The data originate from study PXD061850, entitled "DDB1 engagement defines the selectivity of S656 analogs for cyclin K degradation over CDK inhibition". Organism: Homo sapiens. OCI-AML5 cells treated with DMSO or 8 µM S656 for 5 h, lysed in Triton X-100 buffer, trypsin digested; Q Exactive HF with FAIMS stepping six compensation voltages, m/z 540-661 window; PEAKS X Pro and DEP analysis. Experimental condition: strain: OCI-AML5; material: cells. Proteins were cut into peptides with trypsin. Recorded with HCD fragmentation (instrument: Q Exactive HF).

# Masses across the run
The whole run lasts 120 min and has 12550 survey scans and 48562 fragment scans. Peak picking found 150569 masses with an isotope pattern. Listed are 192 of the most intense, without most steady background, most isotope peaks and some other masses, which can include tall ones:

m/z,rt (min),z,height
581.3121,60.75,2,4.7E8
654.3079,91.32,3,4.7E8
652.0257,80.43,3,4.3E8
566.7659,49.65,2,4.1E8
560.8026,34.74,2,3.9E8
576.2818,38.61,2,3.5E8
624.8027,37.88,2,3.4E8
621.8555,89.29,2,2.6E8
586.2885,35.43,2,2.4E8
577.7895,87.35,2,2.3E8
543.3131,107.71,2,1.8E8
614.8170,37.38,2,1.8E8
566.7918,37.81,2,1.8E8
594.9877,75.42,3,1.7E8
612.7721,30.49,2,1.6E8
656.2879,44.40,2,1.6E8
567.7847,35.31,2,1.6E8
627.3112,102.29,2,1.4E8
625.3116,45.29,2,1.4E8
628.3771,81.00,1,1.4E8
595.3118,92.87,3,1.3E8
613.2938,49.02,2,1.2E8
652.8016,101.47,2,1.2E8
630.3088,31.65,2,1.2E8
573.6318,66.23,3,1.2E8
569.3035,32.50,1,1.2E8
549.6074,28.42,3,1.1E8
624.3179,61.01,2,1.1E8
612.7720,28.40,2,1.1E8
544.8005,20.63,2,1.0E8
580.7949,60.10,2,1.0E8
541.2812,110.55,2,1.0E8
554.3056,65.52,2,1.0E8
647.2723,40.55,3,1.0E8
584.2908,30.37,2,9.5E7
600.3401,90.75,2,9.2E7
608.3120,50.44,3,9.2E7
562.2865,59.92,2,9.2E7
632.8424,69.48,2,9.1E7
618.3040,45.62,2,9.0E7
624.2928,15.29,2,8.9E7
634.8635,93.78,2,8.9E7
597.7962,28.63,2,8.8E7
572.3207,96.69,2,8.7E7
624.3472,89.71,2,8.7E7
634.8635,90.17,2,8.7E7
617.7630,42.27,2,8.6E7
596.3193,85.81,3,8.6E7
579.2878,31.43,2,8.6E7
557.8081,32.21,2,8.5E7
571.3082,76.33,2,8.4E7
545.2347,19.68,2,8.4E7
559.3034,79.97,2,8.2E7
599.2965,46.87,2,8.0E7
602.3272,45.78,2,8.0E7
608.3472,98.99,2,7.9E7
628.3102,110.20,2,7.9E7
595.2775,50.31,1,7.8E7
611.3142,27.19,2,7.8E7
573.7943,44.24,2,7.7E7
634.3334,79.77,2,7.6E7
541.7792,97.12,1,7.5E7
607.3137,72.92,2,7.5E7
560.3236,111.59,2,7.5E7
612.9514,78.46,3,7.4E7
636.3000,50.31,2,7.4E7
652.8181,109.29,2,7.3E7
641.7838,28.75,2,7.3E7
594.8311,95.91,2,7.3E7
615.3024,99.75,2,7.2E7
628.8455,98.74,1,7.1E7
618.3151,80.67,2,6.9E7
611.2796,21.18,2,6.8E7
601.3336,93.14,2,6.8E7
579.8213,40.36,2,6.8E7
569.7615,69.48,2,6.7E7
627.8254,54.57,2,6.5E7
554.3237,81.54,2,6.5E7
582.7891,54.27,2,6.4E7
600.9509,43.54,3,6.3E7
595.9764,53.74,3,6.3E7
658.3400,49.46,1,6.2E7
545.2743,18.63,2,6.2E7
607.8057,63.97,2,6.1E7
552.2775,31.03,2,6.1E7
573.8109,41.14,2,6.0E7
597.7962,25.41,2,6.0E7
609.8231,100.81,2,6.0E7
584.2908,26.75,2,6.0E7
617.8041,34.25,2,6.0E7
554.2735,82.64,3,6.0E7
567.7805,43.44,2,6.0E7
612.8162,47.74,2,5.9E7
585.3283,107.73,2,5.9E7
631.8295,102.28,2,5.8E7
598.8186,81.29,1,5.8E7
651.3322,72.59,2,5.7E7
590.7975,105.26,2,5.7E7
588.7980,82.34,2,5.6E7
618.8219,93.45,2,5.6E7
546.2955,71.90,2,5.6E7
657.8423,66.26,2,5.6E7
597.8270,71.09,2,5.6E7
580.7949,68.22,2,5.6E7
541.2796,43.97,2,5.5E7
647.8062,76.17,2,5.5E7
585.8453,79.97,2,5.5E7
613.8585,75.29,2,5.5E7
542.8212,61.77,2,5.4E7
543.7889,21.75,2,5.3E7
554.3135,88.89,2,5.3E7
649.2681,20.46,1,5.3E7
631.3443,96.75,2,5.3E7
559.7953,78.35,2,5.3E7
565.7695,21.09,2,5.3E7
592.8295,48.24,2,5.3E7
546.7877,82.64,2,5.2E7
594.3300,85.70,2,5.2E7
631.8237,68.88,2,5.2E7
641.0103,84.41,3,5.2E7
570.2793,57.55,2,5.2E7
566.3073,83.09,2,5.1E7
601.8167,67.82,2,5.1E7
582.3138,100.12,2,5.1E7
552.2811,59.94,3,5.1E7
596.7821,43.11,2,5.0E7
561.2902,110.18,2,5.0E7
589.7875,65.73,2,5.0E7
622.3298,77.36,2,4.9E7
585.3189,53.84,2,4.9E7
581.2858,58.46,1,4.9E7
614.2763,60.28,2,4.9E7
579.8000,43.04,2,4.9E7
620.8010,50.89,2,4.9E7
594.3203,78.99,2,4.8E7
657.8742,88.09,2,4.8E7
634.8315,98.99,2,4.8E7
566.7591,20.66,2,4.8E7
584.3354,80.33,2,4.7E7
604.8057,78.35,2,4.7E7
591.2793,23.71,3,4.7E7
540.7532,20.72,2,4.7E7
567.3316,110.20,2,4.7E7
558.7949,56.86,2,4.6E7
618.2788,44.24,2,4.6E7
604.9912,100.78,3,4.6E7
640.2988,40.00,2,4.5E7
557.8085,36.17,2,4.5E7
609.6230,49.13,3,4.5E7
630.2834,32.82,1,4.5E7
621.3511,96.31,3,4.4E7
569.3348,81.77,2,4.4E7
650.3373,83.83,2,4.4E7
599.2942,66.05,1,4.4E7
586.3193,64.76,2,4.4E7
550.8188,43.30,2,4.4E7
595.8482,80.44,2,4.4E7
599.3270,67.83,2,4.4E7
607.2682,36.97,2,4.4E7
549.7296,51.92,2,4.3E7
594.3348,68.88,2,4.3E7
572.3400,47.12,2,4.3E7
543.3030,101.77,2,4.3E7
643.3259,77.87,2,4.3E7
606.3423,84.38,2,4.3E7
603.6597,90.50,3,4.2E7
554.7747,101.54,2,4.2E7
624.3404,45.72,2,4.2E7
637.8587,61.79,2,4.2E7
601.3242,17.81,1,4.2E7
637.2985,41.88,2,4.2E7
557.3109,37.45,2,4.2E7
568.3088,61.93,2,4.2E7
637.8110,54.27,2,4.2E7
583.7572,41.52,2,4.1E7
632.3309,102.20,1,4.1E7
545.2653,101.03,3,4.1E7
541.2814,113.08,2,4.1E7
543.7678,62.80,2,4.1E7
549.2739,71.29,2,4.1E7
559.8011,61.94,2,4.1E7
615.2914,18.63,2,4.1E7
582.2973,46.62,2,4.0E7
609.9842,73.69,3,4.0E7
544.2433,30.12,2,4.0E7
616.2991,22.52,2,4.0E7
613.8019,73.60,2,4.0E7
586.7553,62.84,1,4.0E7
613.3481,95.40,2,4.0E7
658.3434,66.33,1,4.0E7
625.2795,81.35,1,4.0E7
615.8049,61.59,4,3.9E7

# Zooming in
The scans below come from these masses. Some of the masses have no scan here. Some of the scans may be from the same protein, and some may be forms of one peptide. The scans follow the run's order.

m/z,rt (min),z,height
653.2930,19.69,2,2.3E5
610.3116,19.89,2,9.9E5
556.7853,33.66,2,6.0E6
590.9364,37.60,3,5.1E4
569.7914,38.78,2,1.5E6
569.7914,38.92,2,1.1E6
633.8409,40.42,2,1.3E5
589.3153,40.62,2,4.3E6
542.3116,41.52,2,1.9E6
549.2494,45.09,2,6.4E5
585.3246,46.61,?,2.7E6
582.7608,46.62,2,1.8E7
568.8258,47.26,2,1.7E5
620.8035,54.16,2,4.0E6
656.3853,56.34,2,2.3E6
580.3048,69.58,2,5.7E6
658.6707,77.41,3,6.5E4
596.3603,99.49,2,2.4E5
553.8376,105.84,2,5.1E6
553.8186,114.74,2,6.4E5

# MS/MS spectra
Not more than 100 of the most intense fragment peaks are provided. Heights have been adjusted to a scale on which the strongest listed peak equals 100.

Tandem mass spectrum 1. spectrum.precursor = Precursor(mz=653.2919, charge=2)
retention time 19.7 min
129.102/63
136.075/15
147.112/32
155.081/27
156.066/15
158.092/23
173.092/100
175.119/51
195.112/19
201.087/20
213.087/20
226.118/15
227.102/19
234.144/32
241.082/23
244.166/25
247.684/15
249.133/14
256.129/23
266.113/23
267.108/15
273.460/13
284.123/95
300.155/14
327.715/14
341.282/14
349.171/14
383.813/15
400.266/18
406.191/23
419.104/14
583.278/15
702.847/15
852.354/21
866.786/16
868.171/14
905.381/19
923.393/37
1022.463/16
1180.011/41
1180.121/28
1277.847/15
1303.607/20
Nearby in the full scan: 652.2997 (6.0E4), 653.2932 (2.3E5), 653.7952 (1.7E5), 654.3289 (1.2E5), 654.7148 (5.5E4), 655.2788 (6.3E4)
Assignments: 129.10 y1-H2O; 147.11 y1; 156.07 b1; 234.14 y2; 256.13 a2; 266.11 b2-H2O; 284.12 b2; 300.16 internal VAE; 349.17 y3; 406.19 y4; 852.35 y8; 905.38 y9-H2O; 923.39 y9; 1022.46 y10
Sequence: (+26)-EQVAEETSGDSK (fairly confident, 90%)

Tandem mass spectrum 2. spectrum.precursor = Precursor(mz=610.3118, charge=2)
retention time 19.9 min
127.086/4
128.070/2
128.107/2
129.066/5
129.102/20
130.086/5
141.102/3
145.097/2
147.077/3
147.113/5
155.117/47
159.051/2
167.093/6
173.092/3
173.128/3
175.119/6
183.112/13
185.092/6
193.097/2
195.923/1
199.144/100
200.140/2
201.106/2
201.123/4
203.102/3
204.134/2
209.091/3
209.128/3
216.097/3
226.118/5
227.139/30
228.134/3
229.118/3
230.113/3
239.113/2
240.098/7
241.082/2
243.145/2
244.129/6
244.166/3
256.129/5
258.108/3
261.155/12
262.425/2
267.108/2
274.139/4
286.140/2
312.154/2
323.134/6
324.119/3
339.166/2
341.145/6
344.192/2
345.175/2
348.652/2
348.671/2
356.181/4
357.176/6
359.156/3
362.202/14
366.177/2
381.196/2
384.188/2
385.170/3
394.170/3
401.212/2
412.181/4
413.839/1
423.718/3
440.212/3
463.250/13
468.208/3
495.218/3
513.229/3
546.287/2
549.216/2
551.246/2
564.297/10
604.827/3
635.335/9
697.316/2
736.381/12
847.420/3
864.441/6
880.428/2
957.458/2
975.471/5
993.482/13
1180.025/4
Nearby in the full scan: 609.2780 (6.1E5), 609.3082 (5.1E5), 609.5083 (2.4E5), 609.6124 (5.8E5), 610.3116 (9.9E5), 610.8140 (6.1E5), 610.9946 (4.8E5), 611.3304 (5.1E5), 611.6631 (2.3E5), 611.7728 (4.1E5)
Assignments: 128.07 b1; 129.10 y1-H2O; 130.09 y1-NH3; 145.10 internal TA-CO; 147.11 y1; 173.09 internal TA; 185.09 internal TT-H2O; 199.14 a2; 201.12 internal VE-CO; 203.10 internal TT; 209.13 b2-H2O; 216.10 internal TN; 227.14 b2; 229.12 internal VE; 230.11 internal QT; 240.10 internal EQ-H2O; 243.15 y2-H2O; 244.13 y2-NH3; 258.11 internal EQ; 261.16 y2; 274.14 y5-NH3^2+; 339.17 internal VEQ-H2O; 341.15 internal EQT-H2O; 344.19 y3-H2O; 345.18 y3-NH3; 356.18 b3; 357.18 internal VEQ; 359.16 internal EQT; 362.20 y3; 423.72 y8-H2O^2+; 463.25 y4; 546.29 y5-H2O; 564.30 y5; 635.34 y6; 736.38 y7; 847.42 y8-NH3; 864.44 y8; 975.47 y9-H2O; 993.48 y9
Sequence: (+26)-TVEQTATTTNK (fairly confident, 85%)

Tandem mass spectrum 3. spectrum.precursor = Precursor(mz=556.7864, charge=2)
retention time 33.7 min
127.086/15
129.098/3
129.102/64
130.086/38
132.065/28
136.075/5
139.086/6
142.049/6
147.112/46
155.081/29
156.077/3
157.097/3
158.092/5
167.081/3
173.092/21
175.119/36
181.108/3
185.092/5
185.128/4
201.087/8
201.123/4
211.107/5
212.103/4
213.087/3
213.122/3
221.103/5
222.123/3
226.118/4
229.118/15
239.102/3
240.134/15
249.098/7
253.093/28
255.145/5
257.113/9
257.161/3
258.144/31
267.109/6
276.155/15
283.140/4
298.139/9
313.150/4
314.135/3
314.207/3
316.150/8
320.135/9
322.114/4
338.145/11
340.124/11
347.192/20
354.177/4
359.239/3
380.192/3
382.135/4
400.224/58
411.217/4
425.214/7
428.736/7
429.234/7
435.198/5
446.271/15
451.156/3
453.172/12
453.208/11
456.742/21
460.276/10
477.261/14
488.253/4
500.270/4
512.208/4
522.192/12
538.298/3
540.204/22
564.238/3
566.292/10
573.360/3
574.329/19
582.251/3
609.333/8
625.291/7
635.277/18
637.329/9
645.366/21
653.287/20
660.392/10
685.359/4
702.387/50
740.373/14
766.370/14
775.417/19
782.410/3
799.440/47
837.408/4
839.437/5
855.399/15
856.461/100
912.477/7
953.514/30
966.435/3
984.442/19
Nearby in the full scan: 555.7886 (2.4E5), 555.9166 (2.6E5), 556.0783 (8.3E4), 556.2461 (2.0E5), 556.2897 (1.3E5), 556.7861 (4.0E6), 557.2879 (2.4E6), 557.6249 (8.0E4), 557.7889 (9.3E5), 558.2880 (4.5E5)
Assignments: 129.10 y1-H2O; 130.09 y1-NH3; 147.11 y1; 173.09 a2; 201.09 b2; 258.14 y2-H2O; 276.16 y2; 298.14 internal DSI-H2O; 314.21 internal SIL; 316.15 internal DSI; 320.14 b3-H2O; 322.11 internal HDS-H2O; 338.15 b3; 340.12 internal HDS; 347.19 y3; 382.14 internal EHD; 429.23 internal DSIL; 453.17 b4; 453.21 internal HDSI; 456.74 y8^2+; 460.28 y4; 512.21 a5; 522.19 b5-H2O; 540.20 b5; 573.36 y5; 625.29 a6; 635.28 b6-H2O; 653.29 b6; 660.39 y6; 766.37 b7; 775.42 y7; 837.41 b8; 912.48 y8
Sequence: AEHDSILAEK (fairly confident, 90%)
Looks chimeric with: KEDMTYAVR/2 at m/z 556.77, with 175.12 y1; 609.33 y5; 740.37 y6; 855.40 y7; 984.44 y8

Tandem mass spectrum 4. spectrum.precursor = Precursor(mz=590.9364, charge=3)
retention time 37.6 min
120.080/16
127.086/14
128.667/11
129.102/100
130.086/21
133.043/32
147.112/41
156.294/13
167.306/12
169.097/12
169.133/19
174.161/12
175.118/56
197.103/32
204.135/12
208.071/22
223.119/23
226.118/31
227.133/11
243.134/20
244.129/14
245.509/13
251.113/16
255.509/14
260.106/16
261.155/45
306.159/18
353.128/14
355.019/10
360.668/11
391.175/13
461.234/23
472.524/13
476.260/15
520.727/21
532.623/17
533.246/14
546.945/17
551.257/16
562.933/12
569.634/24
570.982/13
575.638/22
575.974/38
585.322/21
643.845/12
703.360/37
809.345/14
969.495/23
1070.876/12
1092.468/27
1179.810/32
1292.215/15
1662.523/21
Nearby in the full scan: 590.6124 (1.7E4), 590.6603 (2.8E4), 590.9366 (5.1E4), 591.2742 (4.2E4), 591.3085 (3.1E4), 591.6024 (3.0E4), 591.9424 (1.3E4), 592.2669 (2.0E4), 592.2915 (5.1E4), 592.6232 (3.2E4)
Assignments: 129.10 y1-H2O; 130.09 y1-NH3; 133.04 immonium C(cam); 147.11 y1; 223.12 a2; 244.13 y2-NH3; 251.11 b2; 261.16 y2; 461.23 y4; 533.25 b5-H2O; 551.26 b5; 703.36 y6; 809.35 b7
Sequence: (+26)-SHGKDEEC(cam)VLEAENK (fairly confident, 90%)

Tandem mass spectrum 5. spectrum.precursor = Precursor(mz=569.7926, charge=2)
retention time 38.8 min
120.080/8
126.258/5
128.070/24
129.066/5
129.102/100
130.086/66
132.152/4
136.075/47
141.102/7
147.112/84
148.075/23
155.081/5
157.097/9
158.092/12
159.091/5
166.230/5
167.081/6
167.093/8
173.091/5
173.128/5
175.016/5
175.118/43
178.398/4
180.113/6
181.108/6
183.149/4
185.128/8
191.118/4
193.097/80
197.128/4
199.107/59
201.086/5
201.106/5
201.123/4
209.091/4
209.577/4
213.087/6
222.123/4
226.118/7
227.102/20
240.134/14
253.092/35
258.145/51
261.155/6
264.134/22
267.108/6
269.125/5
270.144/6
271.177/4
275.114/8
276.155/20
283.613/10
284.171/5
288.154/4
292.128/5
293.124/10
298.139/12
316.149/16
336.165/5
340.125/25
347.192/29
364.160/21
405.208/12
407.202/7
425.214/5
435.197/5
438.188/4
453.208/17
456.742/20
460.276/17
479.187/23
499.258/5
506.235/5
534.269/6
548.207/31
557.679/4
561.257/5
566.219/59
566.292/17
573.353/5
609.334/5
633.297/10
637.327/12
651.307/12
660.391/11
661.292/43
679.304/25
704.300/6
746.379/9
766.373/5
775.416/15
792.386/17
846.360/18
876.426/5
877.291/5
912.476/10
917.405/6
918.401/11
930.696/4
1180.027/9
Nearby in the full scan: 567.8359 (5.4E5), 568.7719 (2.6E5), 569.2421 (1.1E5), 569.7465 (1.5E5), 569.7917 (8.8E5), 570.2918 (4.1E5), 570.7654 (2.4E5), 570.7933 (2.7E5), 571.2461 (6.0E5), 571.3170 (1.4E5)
Compared with scan 3, this peptide measures about 26.01 Da heavier. Recurring here: that scan's y2, y3, y4, y5, y6, y7, y8 and y8^2+. Moved by the same mass: scan 3's b2 to 227.10, b3 to 364.16, b4 to 479.19, b5 to 566.22, b6 to 679.30.
Assignments: 129.10 y1-H2O; 130.09 y1-NH3; 147.11 y1; 173.09 internal AE-CO; 173.13 internal SI-CO; 185.13 internal LA; 199.11 a2; 201.09 internal AE; 201.12 internal SI; 209.09 b2-H2O; 227.10 b2; 253.09 internal HD; 258.15 y2-H2O; 267.11 internal EH; 276.16 y2; 283.61 b5^2+; 298.14 internal DSI-H2O; 316.15 internal DSI; 336.17 a3; 340.13 internal HDS; 347.19 y3; 364.16 b3; 453.21 internal HDSI; 456.74 y8^2+; 460.28 y4; 479.19 b4; 548.21 b5-H2O; 566.22 b5; 573.35 y5; 651.31 a6; 660.39 y6; 661.29 b6-H2O; 679.30 b6; 775.42 y7; 792.39 b7; 912.48 y8
Sequence: (+26)-AEHDSILAEK (fairly confident, 90%)

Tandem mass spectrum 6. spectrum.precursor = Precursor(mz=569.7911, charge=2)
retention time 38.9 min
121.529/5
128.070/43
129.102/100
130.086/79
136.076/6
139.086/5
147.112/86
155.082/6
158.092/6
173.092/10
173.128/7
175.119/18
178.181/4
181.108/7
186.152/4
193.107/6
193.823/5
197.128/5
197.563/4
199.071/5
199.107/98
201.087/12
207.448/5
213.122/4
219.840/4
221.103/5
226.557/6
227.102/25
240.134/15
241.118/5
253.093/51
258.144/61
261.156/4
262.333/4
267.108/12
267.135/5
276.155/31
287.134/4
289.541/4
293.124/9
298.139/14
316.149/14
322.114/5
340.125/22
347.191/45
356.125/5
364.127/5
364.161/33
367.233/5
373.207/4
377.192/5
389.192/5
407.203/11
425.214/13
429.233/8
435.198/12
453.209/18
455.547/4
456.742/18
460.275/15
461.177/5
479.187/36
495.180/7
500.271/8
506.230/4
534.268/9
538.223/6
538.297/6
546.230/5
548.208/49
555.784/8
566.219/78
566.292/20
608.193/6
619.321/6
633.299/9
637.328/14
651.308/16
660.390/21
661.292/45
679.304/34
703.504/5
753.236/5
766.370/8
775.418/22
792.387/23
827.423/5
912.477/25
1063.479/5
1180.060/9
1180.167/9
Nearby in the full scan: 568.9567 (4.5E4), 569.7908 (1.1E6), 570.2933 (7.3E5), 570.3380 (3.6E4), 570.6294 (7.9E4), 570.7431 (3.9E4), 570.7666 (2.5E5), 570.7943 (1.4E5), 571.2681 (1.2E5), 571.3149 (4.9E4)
The same precursor as scan 5 and at about the same time. Shared peaks include that scan's y1, y2, y3, y4, y6, y7, y8 and y8^2+.
Assignments: 129.10 y1-H2O; 130.09 y1-NH3; 147.11 y1; 173.09 internal AE-CO; 199.11 a2; 201.09 internal AE; 227.10 b2; 253.09 internal HD; 258.14 y2-H2O; 267.11 internal EH; 276.16 y2; 298.14 internal DSI-H2O; 316.15 internal DSI; 322.11 internal HDS-H2O; 340.13 internal HDS; 347.19 y3; 364.16 b3; 429.23 internal DSIL; 453.21 internal HDSI; 456.74 y8^2+; 460.28 y4; 461.18 b4-H2O; 479.19 b4; 538.22 a5; 548.21 b5-H2O; 566.22 b5; 651.31 a6; 660.39 y6; 661.29 b6-H2O; 679.30 b6; 775.42 y7; 792.39 b7; 912.48 y8
Sequence: (+26)-AEHDSILAEK (fairly confident, 90%)

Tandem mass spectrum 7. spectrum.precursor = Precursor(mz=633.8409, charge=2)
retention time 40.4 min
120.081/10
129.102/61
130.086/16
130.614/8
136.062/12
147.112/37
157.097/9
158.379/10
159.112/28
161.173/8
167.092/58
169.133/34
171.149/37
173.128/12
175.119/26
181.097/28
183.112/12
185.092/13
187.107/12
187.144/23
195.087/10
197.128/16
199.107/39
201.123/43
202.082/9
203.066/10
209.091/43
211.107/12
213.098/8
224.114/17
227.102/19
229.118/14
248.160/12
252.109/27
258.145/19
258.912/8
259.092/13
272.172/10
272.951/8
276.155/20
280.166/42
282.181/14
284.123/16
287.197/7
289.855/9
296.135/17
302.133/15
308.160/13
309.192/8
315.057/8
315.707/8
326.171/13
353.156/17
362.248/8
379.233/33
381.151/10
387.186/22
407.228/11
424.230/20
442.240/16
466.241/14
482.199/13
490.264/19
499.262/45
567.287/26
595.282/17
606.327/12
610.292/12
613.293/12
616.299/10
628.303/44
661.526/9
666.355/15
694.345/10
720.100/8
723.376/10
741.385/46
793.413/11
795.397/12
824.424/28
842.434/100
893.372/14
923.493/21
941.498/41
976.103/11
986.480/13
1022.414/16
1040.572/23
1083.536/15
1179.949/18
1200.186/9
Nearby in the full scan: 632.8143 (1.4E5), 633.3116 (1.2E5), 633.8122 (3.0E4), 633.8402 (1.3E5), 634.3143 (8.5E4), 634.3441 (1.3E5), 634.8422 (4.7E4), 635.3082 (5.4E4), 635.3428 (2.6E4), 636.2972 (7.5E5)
Assignments: 129.10 y1-H2O; 130.09 y1-NH3; 147.11 y1; 199.11 a2; 209.09 b2-H2O; 227.10 b2; 248.16 y2; 308.16 b3-H2O; 326.17 b3; 353.16 internal GH(cam)T; 381.15 internal EGH(cam); 407.23 b4-H2O; 424.23 y3-H2O; 442.24 y3; 482.20 internal EGH(cam)T; 499.26 y4; 610.29 y5-H2O; 628.30 y5; 723.38 y6-H2O; 741.39 y6; 824.42 y7-H2O; 842.43 y7; 923.49 y8-H2O; 941.50 y8; 1040.57 y9
Sequence: EPVVTLEGH(cam)TK (leaning, 75%)

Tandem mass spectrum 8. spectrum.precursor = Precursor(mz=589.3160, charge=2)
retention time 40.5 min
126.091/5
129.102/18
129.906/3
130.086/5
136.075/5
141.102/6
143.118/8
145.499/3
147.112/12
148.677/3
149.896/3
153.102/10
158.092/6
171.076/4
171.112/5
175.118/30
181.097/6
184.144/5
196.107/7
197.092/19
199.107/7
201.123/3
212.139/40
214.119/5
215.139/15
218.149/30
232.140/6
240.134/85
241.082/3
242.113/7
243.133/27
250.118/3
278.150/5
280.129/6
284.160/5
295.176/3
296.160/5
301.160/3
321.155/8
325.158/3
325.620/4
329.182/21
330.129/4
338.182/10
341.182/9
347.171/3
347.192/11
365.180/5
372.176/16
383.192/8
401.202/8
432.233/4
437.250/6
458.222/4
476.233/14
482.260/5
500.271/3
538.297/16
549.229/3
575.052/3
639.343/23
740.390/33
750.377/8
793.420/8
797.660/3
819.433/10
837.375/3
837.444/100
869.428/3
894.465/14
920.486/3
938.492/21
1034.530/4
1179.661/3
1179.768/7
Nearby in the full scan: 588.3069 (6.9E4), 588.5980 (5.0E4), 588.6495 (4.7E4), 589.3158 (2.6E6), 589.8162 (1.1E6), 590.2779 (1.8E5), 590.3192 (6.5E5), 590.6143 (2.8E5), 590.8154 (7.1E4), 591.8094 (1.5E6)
Assignments: 126.09 b1; 136.08 immonium Y; 158.09 y1-NH3; 171.11 internal TP-CO; 175.12 y1; 181.10 internal TP-H2O; 199.11 internal TP; 201.12 internal TV; 212.14 a2; 240.13 b2; 321.16 y2-NH3; 338.18 y2; 341.18 b3; 401.20 internal TPTT; 437.25 y3; 500.27 internal PTTTV; 538.30 y4; 639.34 y5; 740.39 y6; 819.43 y7-H2O; 837.44 y7; 920.49 y8-H2O; 938.49 y8; 1034.53 y9-H2O
Sequence: (+26)-VNTPTTTVYR (fairly confident, 85%)

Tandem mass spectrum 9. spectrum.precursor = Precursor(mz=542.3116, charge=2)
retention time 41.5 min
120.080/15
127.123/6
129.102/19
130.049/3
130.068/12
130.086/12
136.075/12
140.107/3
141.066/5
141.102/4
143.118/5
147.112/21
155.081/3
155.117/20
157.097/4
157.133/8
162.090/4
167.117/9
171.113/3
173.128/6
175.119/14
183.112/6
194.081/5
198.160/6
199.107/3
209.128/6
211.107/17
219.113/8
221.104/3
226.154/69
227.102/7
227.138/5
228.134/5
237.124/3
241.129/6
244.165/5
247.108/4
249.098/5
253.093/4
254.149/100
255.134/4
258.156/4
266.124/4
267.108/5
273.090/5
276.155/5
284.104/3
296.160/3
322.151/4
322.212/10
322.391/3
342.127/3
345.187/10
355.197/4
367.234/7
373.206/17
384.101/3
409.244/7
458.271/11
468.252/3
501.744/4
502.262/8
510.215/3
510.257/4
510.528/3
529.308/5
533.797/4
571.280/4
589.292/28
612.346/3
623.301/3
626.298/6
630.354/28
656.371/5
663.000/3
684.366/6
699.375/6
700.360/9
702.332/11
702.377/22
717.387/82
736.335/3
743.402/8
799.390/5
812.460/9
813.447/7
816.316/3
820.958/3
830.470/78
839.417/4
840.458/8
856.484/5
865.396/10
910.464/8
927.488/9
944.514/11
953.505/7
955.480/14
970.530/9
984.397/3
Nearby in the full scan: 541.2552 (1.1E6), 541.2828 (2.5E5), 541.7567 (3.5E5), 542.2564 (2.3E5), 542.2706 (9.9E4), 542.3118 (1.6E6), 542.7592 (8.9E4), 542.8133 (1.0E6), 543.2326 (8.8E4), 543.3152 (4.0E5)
Assignments: 129.10 y1-H2O; 130.09 y1-NH3; 140.11 b1; 147.11 y1; 199.11 internal PE-CO; 226.15 a2; 227.10 internal PE; 228.13 internal NL; 237.12 b2-NH3; 254.15 b2; 258.16 internal TR; 276.16 y2; 345.19 internal STR; 355.20 y3-H2O; 367.23 b3; 373.21 y3; 458.27 internal LSTR; 529.31 y4; 533.80 parent-NH3^2+; 612.35 y5-H2O; 630.35 y5; 699.38 y6-H2O; 700.36 y6-NH3; 717.39 y6; 812.46 y7-H2O; 813.45 y7-NH3; 830.47 y7; 927.49 y8-NH3; 944.51 y8
Sequence: (+26)-LNLSTRPEK (leaning, 80%)

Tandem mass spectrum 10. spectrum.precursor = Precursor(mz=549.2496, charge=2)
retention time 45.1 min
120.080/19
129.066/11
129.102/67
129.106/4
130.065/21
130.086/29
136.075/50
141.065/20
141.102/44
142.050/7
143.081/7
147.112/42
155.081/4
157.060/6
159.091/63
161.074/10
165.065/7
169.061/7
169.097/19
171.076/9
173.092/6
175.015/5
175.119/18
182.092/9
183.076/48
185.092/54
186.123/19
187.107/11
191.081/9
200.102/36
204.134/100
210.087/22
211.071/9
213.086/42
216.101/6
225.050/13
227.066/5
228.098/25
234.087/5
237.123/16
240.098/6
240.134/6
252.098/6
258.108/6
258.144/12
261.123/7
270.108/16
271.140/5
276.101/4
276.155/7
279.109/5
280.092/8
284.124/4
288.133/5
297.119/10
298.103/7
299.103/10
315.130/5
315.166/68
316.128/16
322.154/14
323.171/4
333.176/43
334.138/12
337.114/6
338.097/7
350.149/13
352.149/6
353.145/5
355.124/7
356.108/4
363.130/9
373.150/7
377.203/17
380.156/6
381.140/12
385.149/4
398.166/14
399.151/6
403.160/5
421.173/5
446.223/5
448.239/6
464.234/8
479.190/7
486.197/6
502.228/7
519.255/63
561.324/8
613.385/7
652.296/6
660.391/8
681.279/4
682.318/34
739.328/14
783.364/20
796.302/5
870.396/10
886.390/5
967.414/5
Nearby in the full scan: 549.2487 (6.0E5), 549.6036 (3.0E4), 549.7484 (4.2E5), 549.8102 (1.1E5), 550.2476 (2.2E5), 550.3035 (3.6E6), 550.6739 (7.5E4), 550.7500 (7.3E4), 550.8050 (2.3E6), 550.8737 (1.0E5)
Assignments: 129.10 y1-H2O; 130.09 y1-NH3; 136.08 immonium Y; 141.07 b1; 147.11 y1; 159.09 immonium W; 186.12 y2-H2O; 187.11 y2-NH3; 200.10 a2; 204.13 y2; 210.09 b2-H2O; 211.07 b2-NH3; 228.10 b2; 288.13 internal WE-CO; 297.12 b3-H2O; 298.10 b3-NH3; 315.13 b3; 315.17 y3-H2O; 316.13 internal WE; 322.15 internal YW-CO; 333.18 y3; 334.14 internal STY-H2O; 350.15 internal YW; 352.15 internal STY; 373.15 internal WEG; 398.17 b4-H2O; 399.15 b4-NH3; 479.19 internal YWE; 502.23 y4-NH3; 519.26 y4; 682.32 y5; 783.36 y6; 870.40 y7
Sequence: (+26)-NSSTYWEGK (fairly confident, 90%)

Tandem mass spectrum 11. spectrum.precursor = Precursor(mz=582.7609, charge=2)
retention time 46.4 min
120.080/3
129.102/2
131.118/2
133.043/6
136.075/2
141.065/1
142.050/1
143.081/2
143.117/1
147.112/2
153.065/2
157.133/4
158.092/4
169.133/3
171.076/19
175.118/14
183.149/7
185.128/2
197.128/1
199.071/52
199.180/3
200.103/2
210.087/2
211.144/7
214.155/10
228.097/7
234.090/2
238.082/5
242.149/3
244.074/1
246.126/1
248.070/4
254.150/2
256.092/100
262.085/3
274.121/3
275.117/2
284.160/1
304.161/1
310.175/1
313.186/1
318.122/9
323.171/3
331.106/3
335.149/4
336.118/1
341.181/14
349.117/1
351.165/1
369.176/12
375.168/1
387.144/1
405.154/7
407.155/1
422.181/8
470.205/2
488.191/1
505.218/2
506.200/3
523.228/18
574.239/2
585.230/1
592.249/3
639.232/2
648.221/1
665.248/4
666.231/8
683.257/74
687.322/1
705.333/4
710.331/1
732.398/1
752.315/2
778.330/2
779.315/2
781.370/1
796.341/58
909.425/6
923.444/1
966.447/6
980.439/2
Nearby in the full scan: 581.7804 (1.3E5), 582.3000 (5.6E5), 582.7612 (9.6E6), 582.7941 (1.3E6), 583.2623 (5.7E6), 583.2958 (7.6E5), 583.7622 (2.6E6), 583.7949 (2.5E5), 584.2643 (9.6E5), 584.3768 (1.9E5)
Assignments: 133.04 immonium C(cam); 142.05 b1; 158.09 y1-NH3; 171.08 a2; 175.12 y1; 199.07 b2; 228.10 a3; 234.09 internal C(cam)T-CO; 238.08 b3-H2O; 244.07 internal C(cam)T-H2O; 246.13 internal IC(cam)-CO; 248.07 internal SC(cam); 256.09 b3; 262.09 internal C(cam)T; 274.12 internal IC(cam); 318.12 y2-NH3; 331.11 internal C(cam)TS-H2O; 335.15 y2; 341.18 a4; 349.12 internal C(cam)TS; 351.17 b4-H2O; 369.18 b4; 375.17 internal IC(cam)T; 405.15 y3-NH3; 422.18 y3; 505.22 y4-H2O; 506.20 y4-NH3; 523.23 y4; 665.25 y5-H2O; 666.23 y5-NH3; 683.26 y5; 778.33 y6-H2O; 779.32 y6-NH3; 796.34 y6; 909.43 y7; 966.45 y8
Sequence: (+26)-DGGLIC(cam)TSC(cam)R (fairly confident, 90%)

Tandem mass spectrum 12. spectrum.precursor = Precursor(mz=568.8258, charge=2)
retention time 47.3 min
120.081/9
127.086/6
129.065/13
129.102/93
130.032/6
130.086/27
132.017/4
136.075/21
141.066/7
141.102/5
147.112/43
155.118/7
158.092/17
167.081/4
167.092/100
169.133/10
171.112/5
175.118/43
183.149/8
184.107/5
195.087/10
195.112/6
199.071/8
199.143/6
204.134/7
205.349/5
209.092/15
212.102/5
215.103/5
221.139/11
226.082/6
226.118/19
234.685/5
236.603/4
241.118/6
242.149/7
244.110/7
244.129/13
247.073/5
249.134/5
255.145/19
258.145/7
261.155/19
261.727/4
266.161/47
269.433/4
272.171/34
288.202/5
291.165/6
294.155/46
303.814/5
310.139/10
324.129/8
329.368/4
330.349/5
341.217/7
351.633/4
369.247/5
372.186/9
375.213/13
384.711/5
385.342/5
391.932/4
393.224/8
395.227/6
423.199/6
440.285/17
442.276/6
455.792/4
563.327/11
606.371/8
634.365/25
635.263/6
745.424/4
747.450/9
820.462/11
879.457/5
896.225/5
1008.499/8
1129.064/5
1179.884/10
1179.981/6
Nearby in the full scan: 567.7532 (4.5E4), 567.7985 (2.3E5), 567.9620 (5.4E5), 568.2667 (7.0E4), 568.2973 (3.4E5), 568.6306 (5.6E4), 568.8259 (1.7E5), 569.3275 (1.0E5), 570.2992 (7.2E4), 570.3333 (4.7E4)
Assignments: 129.10 y1-H2O; 130.09 y1-NH3; 147.11 y1; 167.09 a1; 242.15 internal LGA; 244.13 y2-NH3; 261.16 y2; 266.16 a2; 294.16 b2; 341.22 internal VLGA; 369.25 internal VVLG; 372.19 y3-H2O; 375.21 b3-H2O; 393.22 b3; 563.33 b5; 606.37 a6; 634.37 b6; 747.45 b7
Sequence: H(cam)VVLGAIENK (leaning, 65%) or (cam)-HVVLGAIENK (doubtful, 25%)
Localization is not certain.

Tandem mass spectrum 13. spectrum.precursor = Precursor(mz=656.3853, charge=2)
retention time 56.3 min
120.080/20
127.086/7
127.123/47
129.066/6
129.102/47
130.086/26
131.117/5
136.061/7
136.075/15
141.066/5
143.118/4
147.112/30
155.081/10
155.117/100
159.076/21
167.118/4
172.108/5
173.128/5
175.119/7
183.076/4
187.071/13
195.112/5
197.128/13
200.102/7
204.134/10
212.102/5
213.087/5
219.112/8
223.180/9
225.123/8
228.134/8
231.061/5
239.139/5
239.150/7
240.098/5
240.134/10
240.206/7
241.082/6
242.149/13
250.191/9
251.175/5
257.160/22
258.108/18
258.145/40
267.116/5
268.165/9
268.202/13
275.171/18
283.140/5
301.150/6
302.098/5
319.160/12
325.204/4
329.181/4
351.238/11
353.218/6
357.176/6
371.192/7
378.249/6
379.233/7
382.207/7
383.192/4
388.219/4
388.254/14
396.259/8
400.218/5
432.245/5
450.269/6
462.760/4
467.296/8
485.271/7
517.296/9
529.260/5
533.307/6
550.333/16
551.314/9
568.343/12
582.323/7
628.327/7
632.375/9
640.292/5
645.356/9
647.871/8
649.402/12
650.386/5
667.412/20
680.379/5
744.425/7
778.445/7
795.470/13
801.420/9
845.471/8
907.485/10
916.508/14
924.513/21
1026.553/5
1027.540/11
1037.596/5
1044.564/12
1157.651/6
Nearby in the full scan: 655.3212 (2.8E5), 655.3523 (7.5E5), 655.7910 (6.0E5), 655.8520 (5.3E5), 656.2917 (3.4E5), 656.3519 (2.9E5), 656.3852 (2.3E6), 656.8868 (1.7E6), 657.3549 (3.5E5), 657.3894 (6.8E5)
Assignments: 127.12 a1; 129.10 y1-H2O; 130.09 y1-NH3; 147.11 y1; 155.12 b1; 172.11 internal QA-CO; 200.10 internal QA; 228.13 internal VQ; 240.10 internal QE-H2O; 240.21 a2; 242.15 internal LQ; 250.19 b2-H2O; 251.18 b2-NH3; 257.16 y2-H2O; 258.11 internal QE; 258.15 y2-NH3; 268.20 b2; 275.17 y2; 283.14 internal QAT-H2O; 301.15 internal QAT; 325.20 b6-H2O^2+; 329.18 internal TVQ; 357.18 internal VQE; 371.19 internal QEL; 378.25 b3-H2O; 379.23 b3-NH3; 388.25 y3; 396.26 b3; 400.22 internal QATV; 450.27 b4-NH3; 462.76 b8^2+; 467.30 b4; 517.30 y4; 550.33 b5-H2O; 551.31 b5-NH3; 568.34 b5; 628.33 y5-NH3; 645.36 y5; 647.87 parent-NH3^2+; 649.40 b6-H2O; 650.39 b6-NH3; 667.41 b6; 744.43 y6; 778.45 b7-NH3; 795.47 b7; 845.47 y7; 907.49 b8-NH3; 916.51 y8; 924.51 b8; 1026.55 y9-H2O; 1027.54 y9-NH3; 1037.60 b9; 1044.56 y9; 1157.65 y10
Sequence: (+26)-KLQATVQELQK (fairly confident, 90%)

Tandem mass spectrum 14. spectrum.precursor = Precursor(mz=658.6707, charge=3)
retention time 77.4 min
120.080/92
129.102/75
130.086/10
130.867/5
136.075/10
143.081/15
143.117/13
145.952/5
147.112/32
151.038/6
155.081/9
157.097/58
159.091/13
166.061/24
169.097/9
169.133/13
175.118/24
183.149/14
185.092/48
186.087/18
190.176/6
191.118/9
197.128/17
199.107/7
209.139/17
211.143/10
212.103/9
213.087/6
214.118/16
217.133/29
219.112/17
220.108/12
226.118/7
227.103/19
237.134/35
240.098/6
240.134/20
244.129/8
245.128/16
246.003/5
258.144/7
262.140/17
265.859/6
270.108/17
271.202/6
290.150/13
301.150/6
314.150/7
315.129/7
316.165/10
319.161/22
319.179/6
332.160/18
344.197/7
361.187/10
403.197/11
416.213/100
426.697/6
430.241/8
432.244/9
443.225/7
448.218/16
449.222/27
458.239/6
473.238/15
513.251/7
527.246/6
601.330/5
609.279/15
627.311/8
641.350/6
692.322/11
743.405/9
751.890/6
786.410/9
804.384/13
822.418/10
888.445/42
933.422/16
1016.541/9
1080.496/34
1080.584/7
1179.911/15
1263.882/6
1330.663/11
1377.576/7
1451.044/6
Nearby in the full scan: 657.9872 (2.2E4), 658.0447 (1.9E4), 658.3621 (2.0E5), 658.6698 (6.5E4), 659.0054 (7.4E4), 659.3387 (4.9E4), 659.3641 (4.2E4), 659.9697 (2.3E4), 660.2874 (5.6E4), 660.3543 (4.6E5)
Assignments: 120.08 immonium F; 129.10 y1-H2O; 130.09 y1-NH3; 147.11 y1; 157.10 a2; 185.09 b2; 214.12 internal AAA; 244.13 y2-H2O; 262.14 y2; 270.11 internal PGD; 290.15 internal FAA; 301.15 y3-H2O; 314.15 b3-H2O; 315.13 internal GQE; 316.17 internal PFA; 319.16 y3; 332.16 b3; 344.20 internal PVF; 361.19 internal FAAA; 403.20 b4; 416.21 y4; 443.23 internal GQEK; 458.24 internal PFAAA; 473.24 internal PVFE; 527.25 y5-H2O; 627.31 internal PVFEPG; 692.32 y6; 786.41 y15^2+; 888.45 y8; 1016.54 y9; 1330.66 y12
Sequence: SPFAAAVGQEKPVFEPGDK (confident, 99%)

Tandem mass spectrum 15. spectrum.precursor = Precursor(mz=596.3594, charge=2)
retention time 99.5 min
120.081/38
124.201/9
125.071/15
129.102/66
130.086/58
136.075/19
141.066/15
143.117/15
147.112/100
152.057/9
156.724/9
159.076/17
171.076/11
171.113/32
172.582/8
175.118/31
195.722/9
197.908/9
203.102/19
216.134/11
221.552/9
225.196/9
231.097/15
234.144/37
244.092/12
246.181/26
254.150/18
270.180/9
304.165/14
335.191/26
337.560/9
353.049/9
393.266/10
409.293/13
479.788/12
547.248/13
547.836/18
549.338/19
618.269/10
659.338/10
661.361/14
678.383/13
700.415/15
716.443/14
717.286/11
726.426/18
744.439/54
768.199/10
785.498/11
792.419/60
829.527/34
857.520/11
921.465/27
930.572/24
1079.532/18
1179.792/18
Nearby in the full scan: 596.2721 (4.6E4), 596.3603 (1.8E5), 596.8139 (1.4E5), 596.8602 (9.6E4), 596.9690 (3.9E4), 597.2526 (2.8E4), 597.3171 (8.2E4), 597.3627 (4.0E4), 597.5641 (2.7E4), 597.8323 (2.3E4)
Assignments: 120.08 immonium F; 129.10 y1-H2O; 130.09 y1-NH3; 147.11 y1; 216.13 y2-H2O; 234.14 y2; 335.19 y3; 409.29 b3; 479.79 b8^2+; 716.44 a6; 726.43 b6-H2O; 744.44 b6; 829.53 a7; 857.52 b7
Sequence: (+26)-RLIFSTITSK (leaning, 80%)

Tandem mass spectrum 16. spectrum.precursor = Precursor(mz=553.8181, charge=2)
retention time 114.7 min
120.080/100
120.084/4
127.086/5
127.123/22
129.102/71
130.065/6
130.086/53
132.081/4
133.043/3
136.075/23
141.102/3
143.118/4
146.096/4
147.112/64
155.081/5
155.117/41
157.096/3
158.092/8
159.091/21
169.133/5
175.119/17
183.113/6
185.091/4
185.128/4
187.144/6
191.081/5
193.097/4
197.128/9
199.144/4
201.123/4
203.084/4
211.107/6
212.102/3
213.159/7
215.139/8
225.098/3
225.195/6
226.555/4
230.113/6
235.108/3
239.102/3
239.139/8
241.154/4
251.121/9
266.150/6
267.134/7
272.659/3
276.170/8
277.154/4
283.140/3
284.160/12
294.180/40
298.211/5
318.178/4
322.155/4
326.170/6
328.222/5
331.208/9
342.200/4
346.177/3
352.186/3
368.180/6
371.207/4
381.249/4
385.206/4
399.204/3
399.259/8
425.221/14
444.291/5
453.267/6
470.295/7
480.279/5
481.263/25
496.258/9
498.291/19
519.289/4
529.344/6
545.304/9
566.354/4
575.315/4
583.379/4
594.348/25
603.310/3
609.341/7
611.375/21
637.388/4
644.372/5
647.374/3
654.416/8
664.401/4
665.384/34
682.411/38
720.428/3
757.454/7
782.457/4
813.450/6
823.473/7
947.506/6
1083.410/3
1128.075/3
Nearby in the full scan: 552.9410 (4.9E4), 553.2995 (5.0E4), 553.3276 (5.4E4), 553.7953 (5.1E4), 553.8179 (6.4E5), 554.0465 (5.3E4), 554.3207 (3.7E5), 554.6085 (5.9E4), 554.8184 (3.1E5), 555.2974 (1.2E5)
Assignments: 120.08 immonium F; 127.12 a1; 129.10 y1-H2O; 130.09 y1-NH3; 147.11 y1; 155.12 b1; 185.13 internal LA; 187.14 internal TL-CO; 197.13 internal TL-H2O; 203.08 internal AM; 215.14 internal TL; 266.15 b2-H2O; 267.13 b2-NH3; 276.17 y2-H2O; 277.15 y2-NH3; 284.16 b2; 294.18 y2; 298.21 internal LLA; 328.22 internal TLL; 368.18 b3-NH3; 385.21 b3; 399.26 internal TLLA; 425.22 y3; 470.30 a4; 480.28 b4-H2O; 481.26 b4-NH3; 496.26 y4; 498.29 b4; 545.30 parent-NH3^2+; 583.38 a5; 594.35 b5-NH3; 609.34 y5; 611.38 b5; 654.42 a6; 664.40 b6-H2O; 665.38 b6-NH3; 682.41 b6; 813.45 b7; 823.47 y7
Sequence: (+26)-KETLLAMFK (fairly confident, 90%)

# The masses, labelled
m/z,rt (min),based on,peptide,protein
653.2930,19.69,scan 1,(+26)-EQVAEETSGDSK,RFC1
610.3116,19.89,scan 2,(+26)-TVEQTATTTNK,SNRPB2
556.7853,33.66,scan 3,AEHDSILAEK,TARS1
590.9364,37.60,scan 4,(+26)-SHGKDEEC(cam)VLEAENK,BCAP29
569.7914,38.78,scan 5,(+26)-AEHDSILAEK,TARS1
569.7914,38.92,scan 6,(+26)-AEHDSILAEK,TARS1
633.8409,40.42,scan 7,EPVVTLEGH(cam)TK (uncertain),"CORO1A, if the peptide is right"
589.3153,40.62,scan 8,(+26)-VNTPTTTVYR,TARS1
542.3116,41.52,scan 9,(+26)-LNLSTRPEK (uncertain),"TARS1, if the peptide is right"
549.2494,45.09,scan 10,(+26)-NSSTYWEGK,TARS1
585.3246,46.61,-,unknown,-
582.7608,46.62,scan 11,(+26)-DGGLIC(cam)TSC(cam)R,CORO1A
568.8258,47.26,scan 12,H(cam)VVLGAIENK (site uncertain),NAA10
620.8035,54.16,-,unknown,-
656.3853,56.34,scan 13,(+26)-KLQATVQELQK,CORO1A
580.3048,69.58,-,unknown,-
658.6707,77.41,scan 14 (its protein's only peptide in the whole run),SPFAAAVGQEKPVFEPGDK,KRI1 (rests on one peptide)
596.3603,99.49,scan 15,(+26)-RLIFSTITSK (uncertain),"PSMC4, if the peptide is right"
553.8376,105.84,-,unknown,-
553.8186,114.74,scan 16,(+26)-KETLLAMFK,TARS1

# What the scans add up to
- Scans 3, 5, 6, 8, 10 and 16: 4 peptides of Threonine--tRNA ligase 1, cytoplasmic (TARS1, P26639). These scans cover residues 66-75, 223-231, 244-253 and 280-288 of its 723 residues. Scan 9 may belong here too.
- Scans 11 and 13: 2 peptides of Coronin-1A (CORO1A, P31146). These scans cover residues 187-196 and 439-449 of its 461 residues. Scan 7 may belong here too.